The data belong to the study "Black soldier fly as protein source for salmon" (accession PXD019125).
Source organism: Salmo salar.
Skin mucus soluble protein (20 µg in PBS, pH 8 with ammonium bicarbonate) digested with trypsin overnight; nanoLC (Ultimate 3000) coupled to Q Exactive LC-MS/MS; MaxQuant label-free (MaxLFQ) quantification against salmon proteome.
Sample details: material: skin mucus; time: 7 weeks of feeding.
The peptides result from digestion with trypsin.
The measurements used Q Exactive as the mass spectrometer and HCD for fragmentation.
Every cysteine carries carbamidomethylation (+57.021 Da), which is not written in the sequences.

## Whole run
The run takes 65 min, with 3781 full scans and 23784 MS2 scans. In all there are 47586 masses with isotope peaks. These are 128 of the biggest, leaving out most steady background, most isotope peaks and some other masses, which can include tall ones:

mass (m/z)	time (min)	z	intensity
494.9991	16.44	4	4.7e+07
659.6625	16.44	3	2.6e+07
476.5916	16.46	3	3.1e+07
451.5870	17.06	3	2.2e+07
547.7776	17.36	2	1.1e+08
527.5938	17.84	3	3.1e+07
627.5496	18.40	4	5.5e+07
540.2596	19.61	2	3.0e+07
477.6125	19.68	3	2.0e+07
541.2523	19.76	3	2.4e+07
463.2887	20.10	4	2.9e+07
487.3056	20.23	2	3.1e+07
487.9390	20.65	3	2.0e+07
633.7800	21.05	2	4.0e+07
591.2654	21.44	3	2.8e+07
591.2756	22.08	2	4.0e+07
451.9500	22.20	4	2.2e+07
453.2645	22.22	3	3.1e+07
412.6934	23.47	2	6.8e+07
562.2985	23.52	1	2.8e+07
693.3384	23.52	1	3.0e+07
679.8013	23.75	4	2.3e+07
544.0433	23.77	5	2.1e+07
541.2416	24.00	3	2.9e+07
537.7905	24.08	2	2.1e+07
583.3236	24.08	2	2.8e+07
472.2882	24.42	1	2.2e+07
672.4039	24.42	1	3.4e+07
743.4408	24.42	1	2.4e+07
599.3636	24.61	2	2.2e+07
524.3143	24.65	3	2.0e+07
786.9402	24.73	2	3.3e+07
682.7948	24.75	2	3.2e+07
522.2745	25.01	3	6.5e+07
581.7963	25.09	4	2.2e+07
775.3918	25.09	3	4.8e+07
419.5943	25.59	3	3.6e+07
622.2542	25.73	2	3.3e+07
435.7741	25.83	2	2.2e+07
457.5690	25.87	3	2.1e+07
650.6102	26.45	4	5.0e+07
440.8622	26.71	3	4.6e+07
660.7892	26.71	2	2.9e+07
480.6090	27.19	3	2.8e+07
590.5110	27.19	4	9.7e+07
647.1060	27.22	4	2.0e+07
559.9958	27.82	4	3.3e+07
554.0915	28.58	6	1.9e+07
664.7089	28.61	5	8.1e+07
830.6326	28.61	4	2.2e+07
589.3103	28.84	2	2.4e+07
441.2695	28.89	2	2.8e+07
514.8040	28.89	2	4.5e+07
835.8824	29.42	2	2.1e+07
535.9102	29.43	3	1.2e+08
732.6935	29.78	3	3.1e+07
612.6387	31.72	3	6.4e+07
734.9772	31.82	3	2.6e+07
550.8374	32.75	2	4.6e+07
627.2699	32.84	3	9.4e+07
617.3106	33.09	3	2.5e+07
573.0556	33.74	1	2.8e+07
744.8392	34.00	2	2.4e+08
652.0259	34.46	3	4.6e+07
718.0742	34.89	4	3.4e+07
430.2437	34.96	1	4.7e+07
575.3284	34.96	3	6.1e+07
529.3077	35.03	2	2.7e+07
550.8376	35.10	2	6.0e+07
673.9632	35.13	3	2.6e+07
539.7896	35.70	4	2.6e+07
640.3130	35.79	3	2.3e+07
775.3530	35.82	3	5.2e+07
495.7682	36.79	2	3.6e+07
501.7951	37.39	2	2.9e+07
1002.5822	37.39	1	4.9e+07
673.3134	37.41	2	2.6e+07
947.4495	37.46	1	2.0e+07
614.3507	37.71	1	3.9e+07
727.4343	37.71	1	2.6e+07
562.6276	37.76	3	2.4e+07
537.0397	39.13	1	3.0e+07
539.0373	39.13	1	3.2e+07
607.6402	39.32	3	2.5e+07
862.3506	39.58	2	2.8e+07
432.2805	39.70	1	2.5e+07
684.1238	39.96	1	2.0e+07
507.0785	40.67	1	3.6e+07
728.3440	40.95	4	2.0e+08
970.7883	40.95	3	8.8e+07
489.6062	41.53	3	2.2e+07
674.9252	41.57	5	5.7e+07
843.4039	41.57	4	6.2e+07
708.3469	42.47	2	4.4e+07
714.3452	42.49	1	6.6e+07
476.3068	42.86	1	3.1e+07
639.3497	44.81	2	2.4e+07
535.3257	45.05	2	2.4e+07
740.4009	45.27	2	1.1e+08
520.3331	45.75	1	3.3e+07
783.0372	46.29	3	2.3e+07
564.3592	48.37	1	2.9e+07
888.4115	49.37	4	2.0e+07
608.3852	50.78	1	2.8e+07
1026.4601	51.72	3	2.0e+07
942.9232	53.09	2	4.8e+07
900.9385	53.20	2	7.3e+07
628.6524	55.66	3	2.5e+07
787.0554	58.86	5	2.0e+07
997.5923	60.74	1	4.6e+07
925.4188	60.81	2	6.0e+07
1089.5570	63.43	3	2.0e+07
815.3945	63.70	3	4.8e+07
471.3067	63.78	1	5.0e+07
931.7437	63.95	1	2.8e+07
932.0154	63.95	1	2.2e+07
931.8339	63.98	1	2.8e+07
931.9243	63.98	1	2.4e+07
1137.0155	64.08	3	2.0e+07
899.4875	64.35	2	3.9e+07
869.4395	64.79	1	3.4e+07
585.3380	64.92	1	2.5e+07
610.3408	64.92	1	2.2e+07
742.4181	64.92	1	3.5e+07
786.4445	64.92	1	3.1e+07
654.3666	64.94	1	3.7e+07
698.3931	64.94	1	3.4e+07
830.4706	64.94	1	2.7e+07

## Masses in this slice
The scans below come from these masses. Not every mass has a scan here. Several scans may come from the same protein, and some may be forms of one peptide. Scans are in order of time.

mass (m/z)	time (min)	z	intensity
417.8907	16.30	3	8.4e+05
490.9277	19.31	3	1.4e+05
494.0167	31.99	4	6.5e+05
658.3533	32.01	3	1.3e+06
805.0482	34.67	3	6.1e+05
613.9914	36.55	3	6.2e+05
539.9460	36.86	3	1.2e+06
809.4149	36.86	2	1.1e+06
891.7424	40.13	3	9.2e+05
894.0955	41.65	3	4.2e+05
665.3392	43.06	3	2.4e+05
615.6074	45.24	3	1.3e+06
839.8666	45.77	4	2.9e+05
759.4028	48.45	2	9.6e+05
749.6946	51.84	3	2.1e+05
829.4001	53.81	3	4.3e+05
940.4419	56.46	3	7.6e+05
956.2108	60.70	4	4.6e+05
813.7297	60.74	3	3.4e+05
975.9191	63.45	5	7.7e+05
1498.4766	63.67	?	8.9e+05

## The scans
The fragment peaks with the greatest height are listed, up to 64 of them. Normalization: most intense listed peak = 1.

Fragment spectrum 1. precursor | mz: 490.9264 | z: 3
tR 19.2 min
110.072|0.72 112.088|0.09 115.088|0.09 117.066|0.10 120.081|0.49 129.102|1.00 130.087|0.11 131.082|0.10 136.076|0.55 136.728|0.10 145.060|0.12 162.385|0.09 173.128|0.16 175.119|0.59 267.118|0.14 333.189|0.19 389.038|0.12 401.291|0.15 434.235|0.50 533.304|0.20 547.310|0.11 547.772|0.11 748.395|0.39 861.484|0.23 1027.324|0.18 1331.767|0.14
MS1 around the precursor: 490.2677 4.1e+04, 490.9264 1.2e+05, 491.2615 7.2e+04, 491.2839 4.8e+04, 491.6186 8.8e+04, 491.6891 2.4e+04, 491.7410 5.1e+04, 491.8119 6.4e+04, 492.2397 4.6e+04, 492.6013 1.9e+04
Call: SGQSLHISQVTASR
Certainty: near certain
Other possibilities: nothing close
Peaks accounted for: y1 (175.119); y3 (333.189); y4 (434.235); y5 (533.304); y7 (748.395); y8 (861.484); b2 (145.060); y10-H2O++ (547.310); a2 (117.066); imm H (110.072); imm R-NH3 (112.088)

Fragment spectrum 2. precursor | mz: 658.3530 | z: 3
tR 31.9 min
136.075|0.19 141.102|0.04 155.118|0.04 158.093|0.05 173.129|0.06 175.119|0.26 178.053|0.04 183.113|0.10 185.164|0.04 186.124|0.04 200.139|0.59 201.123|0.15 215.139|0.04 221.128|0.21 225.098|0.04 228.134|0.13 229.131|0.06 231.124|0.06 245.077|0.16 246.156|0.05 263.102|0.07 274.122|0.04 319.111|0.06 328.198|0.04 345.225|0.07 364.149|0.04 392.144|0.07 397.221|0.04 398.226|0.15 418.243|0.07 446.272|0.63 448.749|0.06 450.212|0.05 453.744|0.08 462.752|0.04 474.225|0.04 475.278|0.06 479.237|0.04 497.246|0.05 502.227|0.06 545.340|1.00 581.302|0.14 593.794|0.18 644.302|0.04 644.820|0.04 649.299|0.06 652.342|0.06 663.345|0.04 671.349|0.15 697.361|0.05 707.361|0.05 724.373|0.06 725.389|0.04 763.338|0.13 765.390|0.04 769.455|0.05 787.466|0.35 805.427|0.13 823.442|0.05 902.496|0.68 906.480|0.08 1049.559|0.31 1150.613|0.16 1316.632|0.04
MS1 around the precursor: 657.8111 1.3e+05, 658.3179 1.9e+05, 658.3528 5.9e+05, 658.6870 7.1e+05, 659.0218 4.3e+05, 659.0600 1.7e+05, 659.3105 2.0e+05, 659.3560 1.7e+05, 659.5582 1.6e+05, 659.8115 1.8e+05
Call: NIKHSGSVTFDEIVTVAR
Certainty: near certain
Other possibilities: nothing close
Peaks accounted for: y1 (175.119); y2 (246.156); y3 (345.225); y4 (446.272); y5 (545.340); y7 (787.466); y8 (902.496); y9 (1049.559); y10 (1150.613); b2 (228.134); b7 (724.373); b8 (823.442); b9++ (462.752); b11++ (593.794); y1-NH3 (158.093); y2-NH3 (229.131); y3-NH3 (328.198); y7-H2O (769.455); b4-H2O (475.278); b8-H2O (805.427); b9-H2O (906.480); b9-H2O++ (453.744); a2 (200.139); prec-H2O+++ (652.342); int(VT-CO) (173.129); int(VT-H2O) (183.113); int(VT) (201.123); int(HS) (225.098); int(DE) (245.077); int(FD) (263.102); int(TFD) (364.149); int(FDE) (392.144)

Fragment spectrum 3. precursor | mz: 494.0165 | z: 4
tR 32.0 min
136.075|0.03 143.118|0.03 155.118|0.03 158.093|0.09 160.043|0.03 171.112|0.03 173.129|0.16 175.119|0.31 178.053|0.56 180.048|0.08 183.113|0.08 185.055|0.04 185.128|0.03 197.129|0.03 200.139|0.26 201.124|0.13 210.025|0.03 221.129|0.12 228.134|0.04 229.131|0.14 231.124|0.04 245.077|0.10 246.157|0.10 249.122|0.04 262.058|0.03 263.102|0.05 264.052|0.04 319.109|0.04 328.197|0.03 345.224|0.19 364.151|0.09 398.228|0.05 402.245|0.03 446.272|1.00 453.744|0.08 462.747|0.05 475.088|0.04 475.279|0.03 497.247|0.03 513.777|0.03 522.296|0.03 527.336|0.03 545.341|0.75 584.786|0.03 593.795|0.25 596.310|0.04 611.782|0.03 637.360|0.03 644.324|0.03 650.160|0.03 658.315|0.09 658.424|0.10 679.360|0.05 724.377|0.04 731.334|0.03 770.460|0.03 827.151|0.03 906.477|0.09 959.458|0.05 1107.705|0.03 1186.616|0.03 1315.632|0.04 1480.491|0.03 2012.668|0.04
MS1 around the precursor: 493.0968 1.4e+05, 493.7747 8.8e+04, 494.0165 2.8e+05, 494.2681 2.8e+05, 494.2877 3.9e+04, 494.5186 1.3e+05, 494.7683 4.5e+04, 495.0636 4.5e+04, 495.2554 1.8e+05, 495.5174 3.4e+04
Same neutral mass as scan 2, at another charge and at about the same time. The peaks in common include scan 2's b7, b9++, b11++, y1, y2, y3, y4 and y5.
Call: NIKHSGSVTFDEIVTVAR
Certainty: near certain
Other possibilities: nothing close
Peaks accounted for: y1 (175.119); y2 (246.157); y3 (345.224); y4 (446.272); y5 (545.341); y6 (658.424); b2 (228.134); b7 (724.377); b9++ (462.747); b11++ (593.795); b12 (1315.632); b12++ (658.315); y1-NH3 (158.093); y2-NH3 (229.131); y3-NH3 (328.197); b4-H2O (475.279); b9-H2O (906.477); b9-H2O++ (453.744); b11-H2O++ (584.786); a2 (200.139); int(VA-CO) (143.118); int(VA) (171.112); int(VT-CO) (173.129); int(VT-H2O) (183.113); int(VT) (201.124); int(TF-CO) (221.129); int(DE) (245.077); int(TF) (249.122); int(FD) (263.102); int(TFD) (364.151)

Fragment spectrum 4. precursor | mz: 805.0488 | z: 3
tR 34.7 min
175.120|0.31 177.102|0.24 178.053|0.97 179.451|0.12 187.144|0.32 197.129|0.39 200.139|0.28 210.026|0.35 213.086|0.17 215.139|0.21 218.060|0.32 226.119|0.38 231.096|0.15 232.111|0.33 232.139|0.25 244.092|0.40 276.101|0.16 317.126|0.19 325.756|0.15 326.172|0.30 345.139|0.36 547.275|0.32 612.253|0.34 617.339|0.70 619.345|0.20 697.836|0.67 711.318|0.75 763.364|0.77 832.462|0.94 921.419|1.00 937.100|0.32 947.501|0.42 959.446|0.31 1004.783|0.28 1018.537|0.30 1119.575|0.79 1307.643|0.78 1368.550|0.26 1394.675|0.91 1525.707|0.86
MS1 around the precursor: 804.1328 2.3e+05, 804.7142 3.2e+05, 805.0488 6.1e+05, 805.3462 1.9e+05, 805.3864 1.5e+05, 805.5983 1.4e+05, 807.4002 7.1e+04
Call: ITENIGCVMSGMTADSKSQVQR picked at isotope +1
Certainty: near certain
Other possibilities: nothing close
Peaks accounted for: y1 (175.120); y5 (617.339); y7 (832.462); y8 (947.501); y9 (1018.537); y10 (1119.575); y12 (1307.643); y13 (1394.675); y13++ (697.836); y14 (1525.707); y14++ (763.364); y17++ (921.419); b2 (215.139); b2-H2O (197.129); b3-H2O (326.172); a2 (187.144); int(TE-H2O) (213.086); int(GC) (218.060); int(TE) (231.096); int(EN) (244.092); int(MSG) (276.101); int(GCV) (317.126); int(TEN) (345.139)

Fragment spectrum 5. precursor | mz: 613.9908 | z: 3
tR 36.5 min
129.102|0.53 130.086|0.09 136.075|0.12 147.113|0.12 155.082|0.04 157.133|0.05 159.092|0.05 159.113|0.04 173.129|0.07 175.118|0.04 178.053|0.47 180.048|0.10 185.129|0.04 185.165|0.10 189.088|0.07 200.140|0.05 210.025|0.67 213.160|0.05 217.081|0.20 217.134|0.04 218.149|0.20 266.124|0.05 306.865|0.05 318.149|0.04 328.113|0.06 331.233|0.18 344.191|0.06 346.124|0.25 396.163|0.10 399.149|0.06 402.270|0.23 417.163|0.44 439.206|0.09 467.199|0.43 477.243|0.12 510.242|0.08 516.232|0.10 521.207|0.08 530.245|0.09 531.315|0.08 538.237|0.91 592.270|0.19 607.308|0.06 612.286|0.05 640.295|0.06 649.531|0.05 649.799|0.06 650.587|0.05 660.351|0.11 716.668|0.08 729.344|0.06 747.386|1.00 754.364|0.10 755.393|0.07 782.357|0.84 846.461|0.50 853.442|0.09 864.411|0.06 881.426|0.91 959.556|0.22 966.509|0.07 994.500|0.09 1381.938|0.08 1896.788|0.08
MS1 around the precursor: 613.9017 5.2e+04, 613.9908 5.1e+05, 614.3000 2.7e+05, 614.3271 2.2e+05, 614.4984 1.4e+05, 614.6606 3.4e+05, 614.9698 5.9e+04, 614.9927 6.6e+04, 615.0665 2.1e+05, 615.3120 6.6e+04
Call: NSGHAAPFVIVSEEAIAK
Certainty: near certain
Other possibilities: nothing close
Peaks accounted for: y1 (147.113); y2 (218.149); y3 (331.233); y4 (402.270); y5 (531.315); y6 (660.351); y7 (747.386); y8 (846.461); b4 (396.163); b5 (467.199); b6 (538.237); b7++ (318.149); b8 (782.357); b9 (881.426); b10 (994.500); y1-H2O (129.102); y1-NH3 (130.086); y2-H2O (200.140); b6-NH3 (521.207); a5 (439.206); a6 (510.242); a8 (754.364); a10 (966.509); int(AI-CO) (157.133); int(AI) (185.129); int(VI-CO) (185.165); int(SE-CO) (189.088); int(VI) (213.160); int(SE) (217.081); int(GHA) (266.124); int(SEE-H2O) (328.113); int(SEE) (346.124); int(SEEA) (417.163)

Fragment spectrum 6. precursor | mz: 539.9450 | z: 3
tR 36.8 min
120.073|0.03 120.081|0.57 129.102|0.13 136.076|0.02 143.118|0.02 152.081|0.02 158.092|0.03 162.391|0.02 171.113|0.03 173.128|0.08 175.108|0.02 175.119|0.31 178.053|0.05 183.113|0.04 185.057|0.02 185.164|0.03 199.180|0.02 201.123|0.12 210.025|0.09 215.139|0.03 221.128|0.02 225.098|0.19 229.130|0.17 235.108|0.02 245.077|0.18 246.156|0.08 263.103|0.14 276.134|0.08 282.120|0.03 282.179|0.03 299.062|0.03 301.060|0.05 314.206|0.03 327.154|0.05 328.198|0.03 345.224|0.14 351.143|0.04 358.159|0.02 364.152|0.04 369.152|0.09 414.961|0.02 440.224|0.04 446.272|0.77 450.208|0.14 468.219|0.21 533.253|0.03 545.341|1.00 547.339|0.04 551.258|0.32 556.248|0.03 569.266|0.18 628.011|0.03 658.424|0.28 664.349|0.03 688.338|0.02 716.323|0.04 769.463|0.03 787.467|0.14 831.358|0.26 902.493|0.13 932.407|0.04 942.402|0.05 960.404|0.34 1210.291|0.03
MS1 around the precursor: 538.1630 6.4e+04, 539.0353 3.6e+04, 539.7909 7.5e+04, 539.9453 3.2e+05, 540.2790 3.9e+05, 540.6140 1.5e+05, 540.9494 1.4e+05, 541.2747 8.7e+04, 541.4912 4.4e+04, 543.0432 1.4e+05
Against scan 3, the neutral mass is about 355.22 Da lighter. Shared peaks include scan 3's y1, y2, y3, y4, y5 and y6. Shifted by that mass: that scan's b7 to 369.152 (b4 here), b12 to 960.404 (b9 here).
Call: HSGSVTFDEIVTVAR
Certainty: near certain
Other possibilities: nothing close
Peaks accounted for: y1 (175.119); y2 (246.156); y3 (345.224); y4 (446.272); y5 (545.341); y6 (658.424); y7 (787.467); y8 (902.493); b2 (225.098); b3 (282.120); b4 (369.152); b5 (468.219); b6 (569.266); b8 (831.358); b9 (960.404); y1-NH3 (158.092); y2-NH3 (229.130); y3-NH3 (328.198); y7-H2O (769.463); b4-H2O (351.143); b5-H2O (450.208); b6-H2O (551.258); b6-H2O++ (276.134); b9-H2O (942.402); a5 (440.224); a9 (932.407); int(VA-CO) (143.118); int(VA) (171.113); int(VT-CO) (173.128); int(VT-H2O) (183.113); int(VT) (201.123); int(FD-CO) (235.108); int(DE) (245.077); int(FD) (263.103); int(IVT) (314.206); int(DEI) (358.159); int(TFD) (364.152); imm F (120.081)

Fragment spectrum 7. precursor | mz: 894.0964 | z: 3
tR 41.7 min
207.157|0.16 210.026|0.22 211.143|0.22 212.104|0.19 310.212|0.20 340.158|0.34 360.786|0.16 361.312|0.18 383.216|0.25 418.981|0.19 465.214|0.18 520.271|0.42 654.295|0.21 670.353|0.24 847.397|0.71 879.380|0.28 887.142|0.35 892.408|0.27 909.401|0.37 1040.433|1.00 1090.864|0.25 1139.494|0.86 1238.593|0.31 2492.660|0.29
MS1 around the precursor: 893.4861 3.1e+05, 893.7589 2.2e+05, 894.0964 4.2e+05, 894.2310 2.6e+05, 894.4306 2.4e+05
Call: TKEMIDSSPNQPLVVMEMESGASAK picked at isotope +1
Certainty: very likely
Other possibilities: nothing close
Peaks accounted for: y6 (520.271); y9 (909.401); y10 (1040.433); y11 (1139.494); y12 (1238.593); b8 (892.408); int(PL) (211.143); int(PN) (212.104); int(PLV) (310.212); int(PNQ) (340.158)

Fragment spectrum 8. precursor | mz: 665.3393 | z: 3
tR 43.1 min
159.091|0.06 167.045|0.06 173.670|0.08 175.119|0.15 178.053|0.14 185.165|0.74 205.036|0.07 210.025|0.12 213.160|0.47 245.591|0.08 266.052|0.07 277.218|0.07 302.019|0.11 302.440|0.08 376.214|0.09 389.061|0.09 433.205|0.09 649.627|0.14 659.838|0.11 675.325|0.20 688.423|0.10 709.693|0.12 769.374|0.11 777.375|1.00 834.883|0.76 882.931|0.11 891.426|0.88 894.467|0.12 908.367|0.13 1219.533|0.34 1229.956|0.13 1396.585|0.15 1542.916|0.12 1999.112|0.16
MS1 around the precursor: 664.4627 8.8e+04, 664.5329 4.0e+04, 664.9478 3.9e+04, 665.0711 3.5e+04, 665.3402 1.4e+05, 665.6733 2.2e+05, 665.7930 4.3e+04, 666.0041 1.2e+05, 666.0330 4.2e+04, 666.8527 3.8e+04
Call: VLLDGFISEGECRELTR
Certainty: very likely
Other possibilities: nothing close
Peaks accounted for: y1 (175.119); y11++ (675.325); y13++ (777.375); y14++ (834.883); y15++ (891.426); b2 (213.160); y10-NH3 (1219.533); a2 (185.165); int(LDGF) (433.205)

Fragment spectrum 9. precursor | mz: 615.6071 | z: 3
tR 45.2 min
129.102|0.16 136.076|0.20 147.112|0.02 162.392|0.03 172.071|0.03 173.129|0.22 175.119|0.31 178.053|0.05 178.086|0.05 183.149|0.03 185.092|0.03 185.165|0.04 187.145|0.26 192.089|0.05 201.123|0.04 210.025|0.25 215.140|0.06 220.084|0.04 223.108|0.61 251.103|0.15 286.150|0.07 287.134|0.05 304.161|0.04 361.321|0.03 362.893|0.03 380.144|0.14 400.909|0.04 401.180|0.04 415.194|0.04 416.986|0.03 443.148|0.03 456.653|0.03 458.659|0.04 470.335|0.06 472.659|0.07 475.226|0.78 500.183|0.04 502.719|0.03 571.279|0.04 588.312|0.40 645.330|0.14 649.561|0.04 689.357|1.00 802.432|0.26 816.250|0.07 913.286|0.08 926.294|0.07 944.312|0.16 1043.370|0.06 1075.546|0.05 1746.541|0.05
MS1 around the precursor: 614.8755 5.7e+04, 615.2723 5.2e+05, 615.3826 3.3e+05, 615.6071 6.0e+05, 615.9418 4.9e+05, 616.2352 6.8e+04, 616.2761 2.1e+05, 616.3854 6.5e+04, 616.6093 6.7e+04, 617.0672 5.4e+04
Call: not identified

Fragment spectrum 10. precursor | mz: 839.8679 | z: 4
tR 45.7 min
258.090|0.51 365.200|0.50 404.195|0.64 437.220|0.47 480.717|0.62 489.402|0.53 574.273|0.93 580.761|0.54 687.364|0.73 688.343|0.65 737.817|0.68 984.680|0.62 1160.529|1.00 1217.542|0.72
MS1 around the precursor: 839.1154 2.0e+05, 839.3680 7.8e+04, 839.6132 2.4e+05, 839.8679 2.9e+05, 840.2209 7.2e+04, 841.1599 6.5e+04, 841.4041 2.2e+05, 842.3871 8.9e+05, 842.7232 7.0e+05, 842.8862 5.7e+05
Call: IIPGSMKDNFWEMGDTGPCGPCSEIHFDR picked at isotope +3
Certainty: toss-up
Other possibilities: nothing close
Peaks accounted for: y3 (437.220); y4 (574.273); y5 (687.364); y9 (1160.529); y9++ (580.761); y10 (1217.542); y12++ (737.817); int(PC) (258.090); int(GSMK) (404.195)

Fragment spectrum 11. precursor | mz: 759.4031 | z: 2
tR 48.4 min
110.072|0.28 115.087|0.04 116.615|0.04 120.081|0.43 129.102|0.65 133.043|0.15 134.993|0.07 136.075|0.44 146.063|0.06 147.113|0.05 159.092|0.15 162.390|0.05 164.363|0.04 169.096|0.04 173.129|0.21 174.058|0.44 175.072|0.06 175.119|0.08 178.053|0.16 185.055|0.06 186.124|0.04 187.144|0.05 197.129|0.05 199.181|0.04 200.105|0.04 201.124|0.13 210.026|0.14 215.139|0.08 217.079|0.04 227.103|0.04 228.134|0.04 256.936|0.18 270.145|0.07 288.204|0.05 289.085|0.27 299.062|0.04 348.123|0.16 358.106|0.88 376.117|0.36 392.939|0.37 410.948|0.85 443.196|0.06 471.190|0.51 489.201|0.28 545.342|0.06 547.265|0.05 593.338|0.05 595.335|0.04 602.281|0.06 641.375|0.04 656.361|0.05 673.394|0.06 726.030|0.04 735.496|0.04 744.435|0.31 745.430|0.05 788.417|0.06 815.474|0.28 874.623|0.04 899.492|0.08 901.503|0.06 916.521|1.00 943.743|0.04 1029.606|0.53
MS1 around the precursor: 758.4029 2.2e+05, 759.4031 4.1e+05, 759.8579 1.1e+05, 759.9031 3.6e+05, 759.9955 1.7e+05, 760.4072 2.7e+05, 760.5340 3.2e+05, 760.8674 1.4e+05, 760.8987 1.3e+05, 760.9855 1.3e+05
Call: [Acetyl]-MDSLLTAAQIREK
Certainty: near certain
Other possibilities: nothing close
Peaks accounted for: y1 (147.113); y4 (545.342); y5 (673.394); y6 (744.435); y7 (815.474); y8 (916.521); y9 (1029.606); b1 (174.058); b2 (289.085); b3 (376.117); b4 (489.201); b5 (602.281); y1-H2O (129.102); y8-NH3 (899.492); b3-H2O (358.106); b4-H2O (471.190); a1 (146.063); a3 (348.123); int(SL-CO) (173.129); int(LT-CO) (187.144); int(LT-H2O) (197.129); int(AQ) (200.105); int(SL) (201.124); int(LT) (215.139)

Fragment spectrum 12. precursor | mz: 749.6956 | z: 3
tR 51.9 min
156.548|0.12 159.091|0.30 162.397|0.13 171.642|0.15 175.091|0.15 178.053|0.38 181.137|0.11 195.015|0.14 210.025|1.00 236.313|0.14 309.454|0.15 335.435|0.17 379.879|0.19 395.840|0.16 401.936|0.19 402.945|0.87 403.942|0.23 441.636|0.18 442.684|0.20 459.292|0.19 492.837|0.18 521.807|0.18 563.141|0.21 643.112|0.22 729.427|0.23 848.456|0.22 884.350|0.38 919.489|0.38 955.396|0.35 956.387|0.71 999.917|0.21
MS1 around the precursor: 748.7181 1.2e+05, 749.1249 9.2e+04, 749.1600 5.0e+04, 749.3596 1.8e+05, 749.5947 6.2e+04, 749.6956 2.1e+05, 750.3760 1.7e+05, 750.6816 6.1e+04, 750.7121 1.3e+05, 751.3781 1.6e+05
Call: NTHCIEEALQMANQFAQLK picked at isotope +1
Certainty: very likely
Other possibilities: nothing close
Peaks accounted for: y4 (459.292); y7 (848.456); y8 (919.489); b7 (884.350); b7++ (442.684); b8 (955.396)

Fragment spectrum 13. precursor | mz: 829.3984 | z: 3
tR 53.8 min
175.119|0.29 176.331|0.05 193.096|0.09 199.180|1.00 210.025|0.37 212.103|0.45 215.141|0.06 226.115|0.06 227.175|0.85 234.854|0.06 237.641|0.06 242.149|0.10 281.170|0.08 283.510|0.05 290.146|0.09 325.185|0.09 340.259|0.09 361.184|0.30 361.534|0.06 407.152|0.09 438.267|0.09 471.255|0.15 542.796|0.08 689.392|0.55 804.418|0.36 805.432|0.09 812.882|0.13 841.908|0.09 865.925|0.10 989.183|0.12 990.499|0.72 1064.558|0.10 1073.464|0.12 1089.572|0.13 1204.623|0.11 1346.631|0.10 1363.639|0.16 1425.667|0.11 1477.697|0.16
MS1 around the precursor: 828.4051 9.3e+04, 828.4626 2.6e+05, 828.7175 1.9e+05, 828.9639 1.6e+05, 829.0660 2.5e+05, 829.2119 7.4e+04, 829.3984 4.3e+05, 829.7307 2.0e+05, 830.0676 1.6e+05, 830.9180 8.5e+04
Call: LLLAGYDDFNCNVWDSLKADR picked at isotope +1
Certainty: near certain
Other possibilities: nothing close
Peaks accounted for: y1 (175.119); y2 (290.146); y3 (361.184); y6 (689.392); y7 (804.418); y8 (990.499); y9 (1089.572); y11 (1363.639); y12 (1477.697); y13++ (812.882); y18++ (1073.464); b2 (227.175); b3 (340.259); y11-NH3 (1346.631); a2 (199.180); int(LAG) (242.149)

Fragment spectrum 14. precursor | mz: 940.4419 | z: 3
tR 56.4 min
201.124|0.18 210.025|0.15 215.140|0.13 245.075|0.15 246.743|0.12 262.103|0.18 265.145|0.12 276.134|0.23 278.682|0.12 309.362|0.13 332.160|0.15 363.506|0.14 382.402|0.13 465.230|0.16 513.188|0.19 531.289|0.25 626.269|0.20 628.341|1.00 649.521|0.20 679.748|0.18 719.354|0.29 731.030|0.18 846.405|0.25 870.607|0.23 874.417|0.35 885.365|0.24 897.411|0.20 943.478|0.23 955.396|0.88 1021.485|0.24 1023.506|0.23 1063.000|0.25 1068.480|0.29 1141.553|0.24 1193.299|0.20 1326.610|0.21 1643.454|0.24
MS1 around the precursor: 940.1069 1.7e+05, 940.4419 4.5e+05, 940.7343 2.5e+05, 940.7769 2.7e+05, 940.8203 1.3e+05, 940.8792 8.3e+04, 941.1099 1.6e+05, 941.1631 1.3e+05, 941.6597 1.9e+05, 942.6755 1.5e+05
Call: NTHCIEEALQMANQFAQLKLSENE picked at isotope +1
Certainty: very likely
Other possibilities: nothing close
Peaks accounted for: y2 (262.103); y6 (719.354); b4 (513.188); b5 (626.269); b8 (955.396); b9 (1068.480); y2-NH3 (245.075); y8-NH3 (943.478); y18-H2O++ (1023.506)

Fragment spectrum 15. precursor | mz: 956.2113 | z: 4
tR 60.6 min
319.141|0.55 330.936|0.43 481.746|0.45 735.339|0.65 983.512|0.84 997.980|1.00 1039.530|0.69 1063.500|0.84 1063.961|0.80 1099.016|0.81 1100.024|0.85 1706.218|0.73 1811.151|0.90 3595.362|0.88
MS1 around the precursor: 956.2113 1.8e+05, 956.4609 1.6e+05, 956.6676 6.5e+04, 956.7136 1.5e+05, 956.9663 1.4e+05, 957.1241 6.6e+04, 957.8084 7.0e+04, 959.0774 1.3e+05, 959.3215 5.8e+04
Call: AGVLAGHDNRVSCLGVTDDGMAVATGSWDSFLKIWN picked at isotope +2
Certainty: toss-up
Other possibilities: nothing close
Peaks accounted for: y2 (319.141); b20++ (997.980); b21++ (1063.500); b22++ (1099.016)

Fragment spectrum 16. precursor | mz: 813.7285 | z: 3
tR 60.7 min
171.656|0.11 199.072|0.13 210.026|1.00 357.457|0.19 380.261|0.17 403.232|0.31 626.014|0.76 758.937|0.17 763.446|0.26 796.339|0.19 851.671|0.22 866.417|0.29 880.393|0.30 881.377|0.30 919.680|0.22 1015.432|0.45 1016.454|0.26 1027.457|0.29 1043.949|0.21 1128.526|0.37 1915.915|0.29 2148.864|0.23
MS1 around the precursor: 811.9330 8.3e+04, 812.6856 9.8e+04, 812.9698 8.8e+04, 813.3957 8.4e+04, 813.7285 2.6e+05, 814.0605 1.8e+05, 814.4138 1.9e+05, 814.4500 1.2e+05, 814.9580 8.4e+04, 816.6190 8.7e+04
Call: NITHYEEQLVALFGSSMDLRD picked at isotope +1
Certainty: very likely
Other possibilities: nothing close
Peaks accounted for: y3 (403.232); y8 (880.393); y9 (1027.457); b8 (1015.432); b9 (1128.526)

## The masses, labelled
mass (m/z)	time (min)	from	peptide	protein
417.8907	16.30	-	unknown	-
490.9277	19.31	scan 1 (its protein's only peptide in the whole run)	SGQSLHISQVTASR	Suppressor of tumorigenicity 14 protein homolog isoform X1 (A0A1S3RXF6) (rests on one peptide)
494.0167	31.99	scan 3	NIKHSGSVTFDEIVTVAR	rpl12
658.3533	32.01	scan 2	NIKHSGSVTFDEIVTVAR	rpl12
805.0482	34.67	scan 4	ITENIGCVMSGMTADSKSQVQR picked at isotope +1	PSA6
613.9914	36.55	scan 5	NSGHAAPFVIVSEEAIAK	SYAC
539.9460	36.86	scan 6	HSGSVTFDEIVTVAR	rpl12
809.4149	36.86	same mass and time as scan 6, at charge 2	HSGSVTFDEIVTVAR	rpl12
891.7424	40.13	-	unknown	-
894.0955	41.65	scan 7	TKEMIDSSPNQPLVVMEMESGASAK picked at isotope +1	SYAC
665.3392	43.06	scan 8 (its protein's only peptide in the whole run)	VLLDGFISEGECRELTR	procollagen-proline 3-dioxygenase (A0A1S3P445) (rests on one peptide)
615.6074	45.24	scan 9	unknown	-
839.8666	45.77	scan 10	IIPGSMKDNFWEMGDTGPCGPCSEIHFDR picked at isotope +3 (uncertain)	SYAC, if the peptide is right
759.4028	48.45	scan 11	[Acetyl]-MDSLLTAAQIREK	SYAC
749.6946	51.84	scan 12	NTHCIEEALQMANQFAQLK picked at isotope +1	SYAC
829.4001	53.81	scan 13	LLLAGYDDFNCNVWDSLKADR picked at isotope +1	GBB1
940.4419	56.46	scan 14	NTHCIEEALQMANQFAQLKLSENE picked at isotope +1	SYAC
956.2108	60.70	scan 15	AGVLAGHDNRVSCLGVTDDGMAVATGSWDSFLKIWN picked at isotope +2 (uncertain)	GBB1, if the peptide is right
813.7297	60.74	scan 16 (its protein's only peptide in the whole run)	NITHYEEQLVALFGSSMDLRD picked at isotope +1	cAMP-dependent protein kinase type II-alpha regulatory subunit (A0A1S3MFF2) (rests on one peptide)
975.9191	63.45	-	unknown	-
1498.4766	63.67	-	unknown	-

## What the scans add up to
- Scans 2, 3 and 6: 2 peptides of Large ribosomal subunit protein uL11 (rpl12, B5DGI5). These scans cover residues 97-114 of its 165 residues.
- Scans 5, 7, 11, 12 and 14: 5 peptides of Alanine--tRNA ligase (SYAC, B5X2C6). These scans cover residues 1-13, 730-747, 845-869 and 944-967 of its 967 residues. Scan 10 may belong here too.